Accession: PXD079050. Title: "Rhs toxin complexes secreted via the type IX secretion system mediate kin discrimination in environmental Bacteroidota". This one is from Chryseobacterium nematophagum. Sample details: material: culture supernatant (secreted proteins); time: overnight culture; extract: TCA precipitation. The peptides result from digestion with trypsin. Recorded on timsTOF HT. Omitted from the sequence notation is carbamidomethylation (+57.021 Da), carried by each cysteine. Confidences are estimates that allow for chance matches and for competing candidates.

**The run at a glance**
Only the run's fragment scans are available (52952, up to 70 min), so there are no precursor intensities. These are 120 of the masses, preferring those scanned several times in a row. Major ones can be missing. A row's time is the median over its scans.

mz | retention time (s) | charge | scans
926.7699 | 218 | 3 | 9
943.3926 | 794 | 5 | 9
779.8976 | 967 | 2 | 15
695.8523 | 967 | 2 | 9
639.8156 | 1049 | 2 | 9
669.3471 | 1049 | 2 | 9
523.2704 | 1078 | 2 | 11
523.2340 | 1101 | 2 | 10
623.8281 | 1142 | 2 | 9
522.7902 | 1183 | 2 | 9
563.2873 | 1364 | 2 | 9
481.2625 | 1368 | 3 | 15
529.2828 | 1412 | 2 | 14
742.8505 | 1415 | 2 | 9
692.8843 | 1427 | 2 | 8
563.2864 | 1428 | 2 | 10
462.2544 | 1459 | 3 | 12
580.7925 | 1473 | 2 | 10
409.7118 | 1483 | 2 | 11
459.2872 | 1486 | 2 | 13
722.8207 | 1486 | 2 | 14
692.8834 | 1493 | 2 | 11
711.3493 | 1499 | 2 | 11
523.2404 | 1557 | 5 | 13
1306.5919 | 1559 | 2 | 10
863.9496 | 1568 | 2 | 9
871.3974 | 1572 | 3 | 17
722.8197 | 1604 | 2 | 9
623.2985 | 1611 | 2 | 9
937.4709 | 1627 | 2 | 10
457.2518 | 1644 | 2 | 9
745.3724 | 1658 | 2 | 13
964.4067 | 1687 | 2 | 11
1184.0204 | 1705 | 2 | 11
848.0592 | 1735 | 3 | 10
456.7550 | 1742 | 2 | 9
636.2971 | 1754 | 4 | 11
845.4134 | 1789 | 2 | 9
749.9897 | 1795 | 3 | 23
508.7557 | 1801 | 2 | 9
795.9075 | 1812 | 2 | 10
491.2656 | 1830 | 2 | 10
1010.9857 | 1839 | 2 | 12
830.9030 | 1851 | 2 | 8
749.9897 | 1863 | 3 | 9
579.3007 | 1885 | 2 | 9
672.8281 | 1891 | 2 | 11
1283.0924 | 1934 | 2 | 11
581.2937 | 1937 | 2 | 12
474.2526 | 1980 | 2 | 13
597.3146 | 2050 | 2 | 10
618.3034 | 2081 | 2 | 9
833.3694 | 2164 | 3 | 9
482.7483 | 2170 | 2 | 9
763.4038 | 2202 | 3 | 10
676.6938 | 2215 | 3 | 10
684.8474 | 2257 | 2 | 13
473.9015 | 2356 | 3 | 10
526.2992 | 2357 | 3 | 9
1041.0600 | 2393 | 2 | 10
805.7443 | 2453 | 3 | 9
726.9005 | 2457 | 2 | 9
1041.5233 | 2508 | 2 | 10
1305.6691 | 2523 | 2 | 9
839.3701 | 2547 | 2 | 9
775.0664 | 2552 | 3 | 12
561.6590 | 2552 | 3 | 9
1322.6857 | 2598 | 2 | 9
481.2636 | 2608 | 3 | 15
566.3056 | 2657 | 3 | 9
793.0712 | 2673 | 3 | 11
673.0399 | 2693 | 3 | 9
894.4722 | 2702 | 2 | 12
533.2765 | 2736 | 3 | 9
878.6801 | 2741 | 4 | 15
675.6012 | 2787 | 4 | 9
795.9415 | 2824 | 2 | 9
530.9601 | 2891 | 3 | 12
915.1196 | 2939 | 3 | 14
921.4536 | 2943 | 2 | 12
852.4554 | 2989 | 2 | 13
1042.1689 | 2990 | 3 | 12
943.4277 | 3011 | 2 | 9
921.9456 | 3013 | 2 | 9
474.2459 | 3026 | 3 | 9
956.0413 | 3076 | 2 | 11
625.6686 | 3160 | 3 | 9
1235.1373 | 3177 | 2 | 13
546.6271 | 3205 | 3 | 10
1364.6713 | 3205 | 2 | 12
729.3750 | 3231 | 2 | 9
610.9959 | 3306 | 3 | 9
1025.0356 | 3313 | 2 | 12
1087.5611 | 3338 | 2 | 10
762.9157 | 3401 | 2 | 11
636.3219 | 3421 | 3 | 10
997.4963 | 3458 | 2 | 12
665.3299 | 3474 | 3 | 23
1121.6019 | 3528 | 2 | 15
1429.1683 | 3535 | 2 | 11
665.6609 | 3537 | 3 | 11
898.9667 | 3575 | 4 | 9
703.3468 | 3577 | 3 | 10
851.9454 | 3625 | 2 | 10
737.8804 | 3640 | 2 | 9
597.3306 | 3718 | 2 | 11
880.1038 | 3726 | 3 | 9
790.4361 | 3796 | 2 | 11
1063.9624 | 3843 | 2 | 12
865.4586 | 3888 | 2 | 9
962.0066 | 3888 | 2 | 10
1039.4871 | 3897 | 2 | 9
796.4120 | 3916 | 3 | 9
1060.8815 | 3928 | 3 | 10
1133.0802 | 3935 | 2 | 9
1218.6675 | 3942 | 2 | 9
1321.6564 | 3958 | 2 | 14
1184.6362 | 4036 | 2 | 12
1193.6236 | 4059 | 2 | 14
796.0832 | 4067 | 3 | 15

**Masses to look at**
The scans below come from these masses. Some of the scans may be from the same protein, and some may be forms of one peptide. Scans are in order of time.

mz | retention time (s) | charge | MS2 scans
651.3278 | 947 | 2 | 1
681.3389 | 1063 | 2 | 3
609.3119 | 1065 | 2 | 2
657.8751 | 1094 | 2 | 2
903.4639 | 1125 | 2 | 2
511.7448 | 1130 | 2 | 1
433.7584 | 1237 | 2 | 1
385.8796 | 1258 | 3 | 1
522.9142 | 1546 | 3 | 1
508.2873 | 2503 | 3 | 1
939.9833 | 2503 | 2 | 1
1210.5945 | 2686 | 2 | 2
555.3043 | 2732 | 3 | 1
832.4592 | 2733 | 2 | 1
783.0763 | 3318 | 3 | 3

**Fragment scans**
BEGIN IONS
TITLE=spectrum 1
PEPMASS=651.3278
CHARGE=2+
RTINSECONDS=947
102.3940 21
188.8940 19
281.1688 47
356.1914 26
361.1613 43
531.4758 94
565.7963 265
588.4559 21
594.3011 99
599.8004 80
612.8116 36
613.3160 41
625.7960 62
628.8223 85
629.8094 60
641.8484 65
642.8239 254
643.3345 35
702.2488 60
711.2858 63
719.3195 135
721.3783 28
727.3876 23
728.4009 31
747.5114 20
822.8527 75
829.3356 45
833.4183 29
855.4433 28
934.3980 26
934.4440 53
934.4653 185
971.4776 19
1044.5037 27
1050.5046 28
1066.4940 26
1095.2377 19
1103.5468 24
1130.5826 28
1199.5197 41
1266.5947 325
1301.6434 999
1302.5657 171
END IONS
Matched peaks: y7 (833.4183) | y8 +T (934.4653) | y10 +PV (1130.5826) | y10^2 (565.7963) | y11^2 +G (594.3011) | b7^2 (356.1914) | p-NH3^2 (642.8239) | p (1301.6434)
First choice: NGPVTNKEEASR - 0.90
From: Alpha/beta hydrolase (D1632_11235, A0A3M7LBK7)

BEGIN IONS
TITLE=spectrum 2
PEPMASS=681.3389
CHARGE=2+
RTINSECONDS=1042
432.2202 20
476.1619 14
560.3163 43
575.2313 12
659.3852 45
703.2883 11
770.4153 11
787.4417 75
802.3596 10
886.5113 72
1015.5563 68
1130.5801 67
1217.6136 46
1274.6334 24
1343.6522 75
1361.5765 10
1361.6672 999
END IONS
Matched peaks: y3 +QER (432.2202) | y4 +K (560.3163) | y5 +V (659.3852) | y6 +Q (787.4417) | y7 +V (886.5113) | y8 +E (1015.5563) | y9 +D (1130.5801) | y10 +S (1217.6136) | y11 +G (1274.6334) | b5 (476.1619) | b6 +V (575.2313) | b7 +Q (703.2883) | b8 +V (802.3596) | y6-NH3 (770.4153) | p (1361.6672)
First choice: SGSDEVQVKQER - 0.99
From: Complement C3 (C3, Q2UVX4, Bos taurus), a common contaminant

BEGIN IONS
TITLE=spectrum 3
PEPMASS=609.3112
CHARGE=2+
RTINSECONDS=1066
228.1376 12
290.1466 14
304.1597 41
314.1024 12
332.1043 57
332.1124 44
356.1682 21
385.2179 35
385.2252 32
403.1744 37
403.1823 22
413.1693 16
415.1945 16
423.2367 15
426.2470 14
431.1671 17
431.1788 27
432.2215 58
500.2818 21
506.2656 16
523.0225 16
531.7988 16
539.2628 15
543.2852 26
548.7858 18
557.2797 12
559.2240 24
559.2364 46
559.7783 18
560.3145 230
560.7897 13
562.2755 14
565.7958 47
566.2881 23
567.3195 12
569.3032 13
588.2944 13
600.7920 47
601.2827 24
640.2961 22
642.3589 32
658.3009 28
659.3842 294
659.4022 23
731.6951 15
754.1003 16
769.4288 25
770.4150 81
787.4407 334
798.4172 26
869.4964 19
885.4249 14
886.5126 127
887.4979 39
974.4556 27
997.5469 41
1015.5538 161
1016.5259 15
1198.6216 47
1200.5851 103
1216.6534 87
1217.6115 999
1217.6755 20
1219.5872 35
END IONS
Against scan 2, this peptide measures about 144.06 Da lighter. The peaks in common include scan 2's y3, y4, y5, y6, y7 and y8. Moved by the same mass: scan 2's b5 to 332.1124 (b3 here), b6 to 431.1788 (b4 here), b7 to 559.2364 (b5 here), b8 to 658.3009 (b6 here).
Matched peaks: y2 +ER (304.1597) | y3 +Q (432.2215) | y4 +K (560.3145) | y5 +V (659.3842) | y6 +Q (787.4407) | y7 +V (886.5126) | y8 +E (1015.5538) | y9^2 +D (565.7958) | b3 +SDE (332.1124) | b4 +V (431.1788) | b5 +Q (559.2364) | b6 +V (658.3009) | y3-NH3 (415.1945) | y4-NH3 (543.2852) | y5-NH3 (642.3589) | y6-H2O (769.4288) | y6-NH3 (770.4150) | y6-H2O^2 (385.2179) | y7-NH3 (869.4964) | y8-H2O (997.5469) | y9-NH3^2 (557.2797) | b3-H2O (314.1024) | b4-H2O (413.1693) | b6-H2O (640.2961) | a4 (403.1823) | p-NH3^2 (600.7920) | p (1217.6115)
First choice: SDEVQVKQER - 0.99
From: Complement C3 (C3, Q2UVX4, Bos taurus), a common contaminant

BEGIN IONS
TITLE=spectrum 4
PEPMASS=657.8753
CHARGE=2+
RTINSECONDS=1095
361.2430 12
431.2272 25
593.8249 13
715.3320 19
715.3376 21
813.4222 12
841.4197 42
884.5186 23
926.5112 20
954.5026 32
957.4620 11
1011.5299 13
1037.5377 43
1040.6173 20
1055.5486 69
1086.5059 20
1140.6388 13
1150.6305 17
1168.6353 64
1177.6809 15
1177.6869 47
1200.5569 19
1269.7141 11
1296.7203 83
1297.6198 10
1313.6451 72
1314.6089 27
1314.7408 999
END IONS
Matched peaks: y3 +TLK (361.2430) | y8 (884.5186) | y9 +R (1040.6173) | y10 +H (1177.6809) | b3 +HHR (431.2272) | b7 (841.4197) | b8 +I (954.5026) | b9 +T (1055.5486) | b10 +L (1168.6353) | b9-H2O (1037.5377) | b10-H2O (1150.6305) | a7 (813.4222) | a8 (926.5112) | a10 (1140.6388) | p (1314.7408)
First choice: HHRPGQQITLK - 0.99
From: Complement C3 (C3, Q2UVX4, Bos taurus), a common contaminant

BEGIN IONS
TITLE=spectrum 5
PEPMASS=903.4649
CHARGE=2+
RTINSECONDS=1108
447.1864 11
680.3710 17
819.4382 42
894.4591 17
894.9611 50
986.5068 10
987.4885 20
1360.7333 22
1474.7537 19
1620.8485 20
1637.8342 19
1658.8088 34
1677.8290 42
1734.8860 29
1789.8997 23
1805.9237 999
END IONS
Matched peaks: y12^2 (680.3710) | b4 (447.1864) | p-H2O^2 (894.4591)
First choice: M(+15.99)VAEKESGIRNTPAMR - 0.55 or other - 0.45
From: DUF4197 domain-containing protein (D1632_13285, A0A3M7L975), if the peptide is right

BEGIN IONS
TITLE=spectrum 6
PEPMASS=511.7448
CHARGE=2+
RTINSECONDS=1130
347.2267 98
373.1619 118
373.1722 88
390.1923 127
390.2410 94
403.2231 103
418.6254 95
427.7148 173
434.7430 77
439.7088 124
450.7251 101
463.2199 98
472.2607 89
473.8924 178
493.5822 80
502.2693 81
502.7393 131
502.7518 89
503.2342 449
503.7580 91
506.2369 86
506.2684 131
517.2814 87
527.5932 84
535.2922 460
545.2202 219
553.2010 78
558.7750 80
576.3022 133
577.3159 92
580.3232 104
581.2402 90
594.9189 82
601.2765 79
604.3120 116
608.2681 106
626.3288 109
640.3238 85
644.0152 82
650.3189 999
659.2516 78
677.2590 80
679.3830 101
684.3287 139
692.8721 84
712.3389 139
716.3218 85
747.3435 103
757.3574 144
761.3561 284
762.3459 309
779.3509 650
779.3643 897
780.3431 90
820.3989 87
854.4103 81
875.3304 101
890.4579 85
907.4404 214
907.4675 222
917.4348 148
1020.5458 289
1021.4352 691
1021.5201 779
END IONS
Matched peaks: y3 +LSK (347.2267) | y5 +GM (535.2922) | y6 +D (650.3189) | y7 +E (779.3643) | b3 +DKE (373.1722) | b5 +DG (545.2202) | y5-H2O (517.2814) | y7-H2O (761.3561) | p-H2O^2 (502.7393) | p-NH3^2 (503.2342)
First choice: DKEDGMLSK - 0.99
From: Complement C3 (C3, Q2UVX4, Bos taurus), a common contaminant

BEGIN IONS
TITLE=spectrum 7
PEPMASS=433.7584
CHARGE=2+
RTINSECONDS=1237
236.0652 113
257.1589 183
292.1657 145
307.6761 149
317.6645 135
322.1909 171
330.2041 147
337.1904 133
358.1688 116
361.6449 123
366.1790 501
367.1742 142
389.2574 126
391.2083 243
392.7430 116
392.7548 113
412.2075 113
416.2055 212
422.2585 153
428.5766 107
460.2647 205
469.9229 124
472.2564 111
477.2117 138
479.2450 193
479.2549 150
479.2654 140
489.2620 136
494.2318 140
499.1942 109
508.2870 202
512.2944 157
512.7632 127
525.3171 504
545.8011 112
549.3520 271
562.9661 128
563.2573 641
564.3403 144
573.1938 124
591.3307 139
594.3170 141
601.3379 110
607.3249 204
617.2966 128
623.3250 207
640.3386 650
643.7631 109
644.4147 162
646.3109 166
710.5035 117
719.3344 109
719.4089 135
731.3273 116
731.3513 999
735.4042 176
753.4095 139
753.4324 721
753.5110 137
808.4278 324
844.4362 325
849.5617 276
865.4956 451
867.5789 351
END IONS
Matched peaks: y4 (525.3171) | y5 +D (640.3386) | y6 +I (753.4324) | b4 (479.2654) | y2-H2O (257.1589) | y4-NH3 (508.2870) | y5-NH3 (623.3250) | y6-H2O (735.4042)
First choice: IIDHLQK - 0.95
From: Alpha/beta hydrolase (D1632_11235, A0A3M7LBK7)

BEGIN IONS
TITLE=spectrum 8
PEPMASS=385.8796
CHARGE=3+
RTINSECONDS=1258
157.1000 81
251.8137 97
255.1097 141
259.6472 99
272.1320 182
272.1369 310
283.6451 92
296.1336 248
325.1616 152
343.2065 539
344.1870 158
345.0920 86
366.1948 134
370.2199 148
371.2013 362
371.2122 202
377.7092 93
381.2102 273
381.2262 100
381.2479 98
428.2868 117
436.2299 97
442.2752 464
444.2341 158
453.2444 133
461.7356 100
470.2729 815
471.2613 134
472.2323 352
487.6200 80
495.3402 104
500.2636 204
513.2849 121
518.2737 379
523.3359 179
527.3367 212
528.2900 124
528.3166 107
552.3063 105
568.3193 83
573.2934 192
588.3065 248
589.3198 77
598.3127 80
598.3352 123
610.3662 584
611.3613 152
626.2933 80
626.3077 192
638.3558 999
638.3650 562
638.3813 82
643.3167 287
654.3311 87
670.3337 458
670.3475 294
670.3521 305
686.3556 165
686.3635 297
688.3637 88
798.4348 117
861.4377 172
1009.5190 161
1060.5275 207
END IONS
Matched peaks: -
First choice: no peptide assigned

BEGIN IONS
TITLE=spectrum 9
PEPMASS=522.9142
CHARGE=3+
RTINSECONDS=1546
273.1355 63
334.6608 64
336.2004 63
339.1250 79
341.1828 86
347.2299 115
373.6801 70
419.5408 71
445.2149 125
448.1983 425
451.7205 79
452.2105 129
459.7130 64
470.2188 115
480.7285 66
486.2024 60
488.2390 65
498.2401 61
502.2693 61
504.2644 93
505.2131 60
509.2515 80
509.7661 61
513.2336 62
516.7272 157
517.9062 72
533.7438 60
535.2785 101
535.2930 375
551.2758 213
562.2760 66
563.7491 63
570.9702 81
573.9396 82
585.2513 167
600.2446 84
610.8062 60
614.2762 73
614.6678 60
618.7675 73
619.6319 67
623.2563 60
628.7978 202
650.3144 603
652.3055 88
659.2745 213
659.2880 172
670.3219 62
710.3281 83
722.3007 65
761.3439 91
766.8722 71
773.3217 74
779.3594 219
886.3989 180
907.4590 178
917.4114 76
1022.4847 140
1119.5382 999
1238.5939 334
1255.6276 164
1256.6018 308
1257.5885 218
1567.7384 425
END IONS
Against scan 6, this peptide measures about 544.25 Da heavier. Shared peaks include that scan's y3, y5, y6 and y7. Moved by the same mass: scan 6's b3 to 917.4114 (b7 here).
Matched peaks: y3 +LSK (347.2299) | y5 +GM (535.2930) | y6 +D (650.3144) | y7 +E (779.3594) | y8 +K (907.4590) | y9 +D (1022.4847) | y10 +P (1119.5382) | y11 +H (1256.6018) | y11^2 (628.7978) | y12^2 +Y (710.3281) | b3 +FYH (448.1983) | b7 (917.4114) | b8^2 +D (516.7272) | y7-H2O (761.3439) | y10-H2O^2 (551.2758) | y11-H2O (1238.5939) | internal PDK (341.1828) | internal PDKED (585.2513)
First choice: FYHPDKEDGMLSK - 0.99
From: Complement C3 (C3, Q2UVX4, Bos taurus), a common contaminant

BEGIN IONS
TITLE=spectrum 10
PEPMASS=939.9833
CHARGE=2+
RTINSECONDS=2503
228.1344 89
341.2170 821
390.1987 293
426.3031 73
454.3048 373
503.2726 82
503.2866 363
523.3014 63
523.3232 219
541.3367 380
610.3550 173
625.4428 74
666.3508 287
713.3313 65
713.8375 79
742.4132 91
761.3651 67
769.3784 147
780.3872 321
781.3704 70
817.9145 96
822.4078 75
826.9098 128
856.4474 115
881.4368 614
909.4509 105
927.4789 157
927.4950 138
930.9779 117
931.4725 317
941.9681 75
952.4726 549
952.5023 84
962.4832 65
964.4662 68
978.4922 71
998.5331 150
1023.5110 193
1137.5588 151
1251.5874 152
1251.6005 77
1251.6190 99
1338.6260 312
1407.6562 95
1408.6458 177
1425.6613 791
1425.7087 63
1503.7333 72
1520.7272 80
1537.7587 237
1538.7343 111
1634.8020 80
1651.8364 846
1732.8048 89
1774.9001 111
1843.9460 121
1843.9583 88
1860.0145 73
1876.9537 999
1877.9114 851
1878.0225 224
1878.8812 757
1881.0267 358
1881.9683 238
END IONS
Matched peaks: y3 +QDK (390.1987) | y4 +L (503.2866) | y5 +Y (666.3508) | y6 +N (780.3872) | y7 +T (881.4368) | y8 +A (952.4726) | y9 +A (1023.5110) | y10 +N (1137.5588) | y11 +N (1251.6005) | y12 +S (1338.6260) | y13 +S (1425.6613) | y13^2 (713.3313) | y14 +L (1538.7343) | y15 +L (1651.8364) | b2 +NI (228.1344) | b3 +L (341.2170) | b4 +L (454.3048) | b5 +S (541.3367) | b7 +SN (742.4132) | b8 +N (856.4474) | b9 +A (927.4950) | b10 +A (998.5331) | y13-H2O (1407.6562) | y13-NH3 (1408.6458) | y14-H2O (1520.7272) | y14-NH3^2 (761.3651) | y15-NH3 (1634.8020) | y15-NH3^2 (817.9145) | b5-H2O (523.3232) | b6-H2O (610.3550) | p-H2O^2 (930.9779) | p-NH3^2 (931.4725) | y13^2 iso1 (713.8375)
First choice: NILLSSNNAATNYLQDK - 0.99
From: DUF4197 domain-containing protein (D1632_13285, A0A3M7L975)

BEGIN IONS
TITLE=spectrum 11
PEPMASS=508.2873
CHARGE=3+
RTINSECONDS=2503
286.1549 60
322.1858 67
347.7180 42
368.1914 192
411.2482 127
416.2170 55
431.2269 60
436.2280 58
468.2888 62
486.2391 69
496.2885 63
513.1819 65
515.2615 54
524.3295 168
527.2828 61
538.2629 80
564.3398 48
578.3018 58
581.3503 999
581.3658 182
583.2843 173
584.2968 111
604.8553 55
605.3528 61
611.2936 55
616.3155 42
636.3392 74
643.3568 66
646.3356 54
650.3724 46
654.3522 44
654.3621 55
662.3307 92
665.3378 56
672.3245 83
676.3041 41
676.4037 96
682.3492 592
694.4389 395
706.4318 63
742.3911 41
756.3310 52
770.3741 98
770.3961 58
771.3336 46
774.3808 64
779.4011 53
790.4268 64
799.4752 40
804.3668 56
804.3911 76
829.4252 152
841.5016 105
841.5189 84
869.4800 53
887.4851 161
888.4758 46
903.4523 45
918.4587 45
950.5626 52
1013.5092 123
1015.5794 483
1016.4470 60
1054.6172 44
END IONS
Matched peaks: y3 +VHR (411.2482) | y4 +L (524.3295) | y5 +G (581.3503) | y6 +L (694.4389) | y6^2 (347.7180) | y7 +F (841.5016) | y9 +NV (1054.6172) | y11^2 +PG (604.8553) | b6 (583.2843) | b7 +V (682.3492) | b8 +F (829.4252) | b7-NH3 (665.3378) | a7 (654.3621) | internal PGNV (368.1914) | internal PGNVF (515.2615) | y11^2 iso1 (605.3528)
First choice: DAKPGNVFLGLVHR - 0.99
From: RluA family pseudouridine synthase (D1631_04440, A0A3M7TF22)

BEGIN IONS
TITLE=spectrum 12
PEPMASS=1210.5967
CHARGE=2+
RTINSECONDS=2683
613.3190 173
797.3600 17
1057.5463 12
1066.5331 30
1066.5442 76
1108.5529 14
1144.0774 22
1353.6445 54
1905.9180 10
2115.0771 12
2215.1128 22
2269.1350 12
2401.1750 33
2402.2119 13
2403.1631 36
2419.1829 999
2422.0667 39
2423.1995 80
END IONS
Matched peaks: y9 (1066.5331) | y18 (2215.1128) | b11 (1353.6445) | p (2419.1829)
First choice: FGFNFVHM(+15.99)PLFCQQLGVFSK at M+1 - 0.60 or other - 0.40
From: GNAT family N-acetyltransferase (D1631_10390, A0A3M7TGB4), if the peptide is right

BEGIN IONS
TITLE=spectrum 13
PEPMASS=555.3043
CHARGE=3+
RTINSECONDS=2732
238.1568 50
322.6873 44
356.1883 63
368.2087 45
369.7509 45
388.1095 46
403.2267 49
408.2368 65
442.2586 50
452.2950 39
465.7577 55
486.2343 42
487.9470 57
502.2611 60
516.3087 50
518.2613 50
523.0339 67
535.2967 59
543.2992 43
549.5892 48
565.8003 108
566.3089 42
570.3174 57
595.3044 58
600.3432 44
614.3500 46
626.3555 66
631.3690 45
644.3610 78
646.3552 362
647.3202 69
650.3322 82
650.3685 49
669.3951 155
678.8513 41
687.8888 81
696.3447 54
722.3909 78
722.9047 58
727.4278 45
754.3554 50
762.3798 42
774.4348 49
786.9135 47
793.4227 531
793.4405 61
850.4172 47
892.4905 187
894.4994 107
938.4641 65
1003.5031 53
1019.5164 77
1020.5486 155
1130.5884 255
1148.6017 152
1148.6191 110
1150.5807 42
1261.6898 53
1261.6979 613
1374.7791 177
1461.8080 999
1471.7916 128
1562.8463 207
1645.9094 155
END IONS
Matched peaks: y6 (646.3552) | y7 +F (793.4227) | y8 +V (892.4905) | y9 +Q (1020.5486) | y10 +Q (1148.6017) | y11 +L (1261.6898) | y12 +I (1374.7791) | y12^2 (687.8888) | y13 +S (1461.8080) | y14 +T (1562.8463) | b5 (516.3087) | b6 +Q (644.3610) | y9-NH3^2 (502.2611) | y10-H2O (1130.5884) | y10-H2O^2 (565.8003) | y13-H2O^2 (722.3909) | y13-NH3^2 (722.9047) | b6-H2O (626.3555)
First choice: TTSILQQVFGAQDKK - 0.99
From: DUF4197 domain-containing protein (D1632_13285, A0A3M7L975)

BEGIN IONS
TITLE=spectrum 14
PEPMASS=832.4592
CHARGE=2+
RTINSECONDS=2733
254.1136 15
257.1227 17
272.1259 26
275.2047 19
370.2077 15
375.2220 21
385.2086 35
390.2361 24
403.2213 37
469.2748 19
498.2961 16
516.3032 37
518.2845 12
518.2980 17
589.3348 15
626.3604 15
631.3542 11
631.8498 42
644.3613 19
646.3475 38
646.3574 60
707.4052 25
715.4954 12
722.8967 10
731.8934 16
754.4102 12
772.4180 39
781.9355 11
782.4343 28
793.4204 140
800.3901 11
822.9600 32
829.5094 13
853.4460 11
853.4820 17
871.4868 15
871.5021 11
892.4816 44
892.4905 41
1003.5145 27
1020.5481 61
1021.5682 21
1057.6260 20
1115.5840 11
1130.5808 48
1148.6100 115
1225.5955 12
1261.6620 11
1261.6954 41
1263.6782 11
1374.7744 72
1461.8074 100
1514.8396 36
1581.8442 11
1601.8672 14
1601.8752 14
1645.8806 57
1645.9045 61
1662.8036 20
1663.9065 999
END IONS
Same neutral mass as scan 13, in a different charge state and at about the same time. Shared peaks include scan 13's y6, y7, y8, y9, y10, y11, y12 and y13.
Matched peaks: y2 +KK (275.2047) | y3 +D (390.2361) | y4 +Q (518.2980) | y5 +A (589.3348) | y6 +G (646.3475) | y7 +F (793.4204) | y8 +V (892.4905) | y9 +Q (1020.5481) | y10 +Q (1148.6100) | y11 +L (1261.6954) | y11^2 (631.3542) | y12 +I (1374.7744) | y13 +S (1461.8074) | y14^2 +T (781.9355) | b4 (403.2213) | b5 +L (516.3032) | b6 +Q (644.3613) | b7 +Q (772.4180) | b8 +V (871.4868) | y9-NH3 (1003.5145) | y10-H2O (1130.5808) | y13-NH3^2 (722.8967) | b3-H2O (272.1259) | b4-H2O (385.2086) | b5-H2O (498.2961) | b6-H2O (626.3604) | b7-H2O (754.4102) | b8-H2O (853.4820) | a4 (375.2220) | p (1663.9065) | internal GAQ (257.1227) | internal LQQ (370.2077) | internal LQQV (469.2748)
First choice: TTSILQQVFGAQDKK - 0.99
From: DUF4197 domain-containing protein (D1632_13285, A0A3M7L975)

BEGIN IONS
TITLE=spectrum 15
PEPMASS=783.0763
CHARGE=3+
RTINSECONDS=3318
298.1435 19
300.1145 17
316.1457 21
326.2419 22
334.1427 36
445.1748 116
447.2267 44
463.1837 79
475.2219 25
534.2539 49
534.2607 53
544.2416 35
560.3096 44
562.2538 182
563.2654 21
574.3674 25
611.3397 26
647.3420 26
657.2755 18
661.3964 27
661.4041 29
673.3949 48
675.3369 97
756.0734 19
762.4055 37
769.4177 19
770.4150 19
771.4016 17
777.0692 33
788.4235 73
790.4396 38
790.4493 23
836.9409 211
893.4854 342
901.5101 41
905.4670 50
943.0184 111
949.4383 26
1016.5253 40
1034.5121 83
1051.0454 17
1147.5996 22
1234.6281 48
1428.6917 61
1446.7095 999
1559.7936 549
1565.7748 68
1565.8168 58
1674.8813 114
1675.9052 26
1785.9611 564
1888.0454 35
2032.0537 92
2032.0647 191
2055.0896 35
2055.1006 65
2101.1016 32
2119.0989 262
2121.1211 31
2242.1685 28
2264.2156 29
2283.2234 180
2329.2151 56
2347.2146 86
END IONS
Matched peaks: -
First choice: no peptide assigned

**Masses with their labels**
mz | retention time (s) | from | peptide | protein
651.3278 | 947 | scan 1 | NGPVTNKEEASR | Alpha/beta hydrolase (A0A3M7LBK7)
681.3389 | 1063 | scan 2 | SGSDEVQVKQER | C3 of Bos taurus, a contaminant
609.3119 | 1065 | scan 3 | SDEVQVKQER | C3 of Bos taurus, a contaminant
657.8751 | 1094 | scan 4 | HHRPGQQITLK | C3 of Bos taurus, a contaminant
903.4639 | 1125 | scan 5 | M(+15.99)VAEKESGIRNTPAMR (uncertain) | DUF4197 domain-containing protein (A0A3M7L975), if the peptide is right
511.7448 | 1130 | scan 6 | DKEDGMLSK | C3 of Bos taurus, a contaminant
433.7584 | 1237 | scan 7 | IIDHLQK | Alpha/beta hydrolase (A0A3M7LBK7)
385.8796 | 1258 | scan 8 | no label | -
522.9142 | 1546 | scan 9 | FYHPDKEDGMLSK | C3 of Bos taurus, a contaminant
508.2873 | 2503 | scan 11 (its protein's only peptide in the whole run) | DAKPGNVFLGLVHR | RluA family pseudouridine synthase (A0A3M7TF22) (rests on one peptide)
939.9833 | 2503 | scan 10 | NILLSSNNAATNYLQDK | DUF4197 domain-containing protein (A0A3M7L975)
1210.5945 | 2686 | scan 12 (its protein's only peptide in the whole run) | FGFNFVHM(+15.99)PLFCQQLGVFSK at M+1 (uncertain) | GNAT family N-acetyltransferase (A0A3M7TGB4), if the peptide is right (rests on one peptide)
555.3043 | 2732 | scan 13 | TTSILQQVFGAQDKK | DUF4197 domain-containing protein (A0A3M7L975)
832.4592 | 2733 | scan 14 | TTSILQQVFGAQDKK | DUF4197 domain-containing protein (A0A3M7L975)
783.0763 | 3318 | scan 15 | no label | -

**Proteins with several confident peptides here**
- Scans 1 and 7: 2 peptides of Alpha/beta hydrolase (D1632_11235, A0A3M7LBK7). These scans cover residues 10-16 and 199-210 of its 307 residues.
- Scans 2, 3, 4, 6 and 9: 5 peptides of Complement C3 (C3, Q2UVX4, Bos taurus), a common contaminant. These scans cover residues 572-582, 1490-1502 and 1569-1580 of its 1661 residues.
- Scans 10, 13 and 14: 2 peptides of DUF4197 domain-containing protein (D1632_13285, A0A3M7L975). These scans cover residues 160-176 and 252-266 of its 266 residues. Scan 5 may belong here too.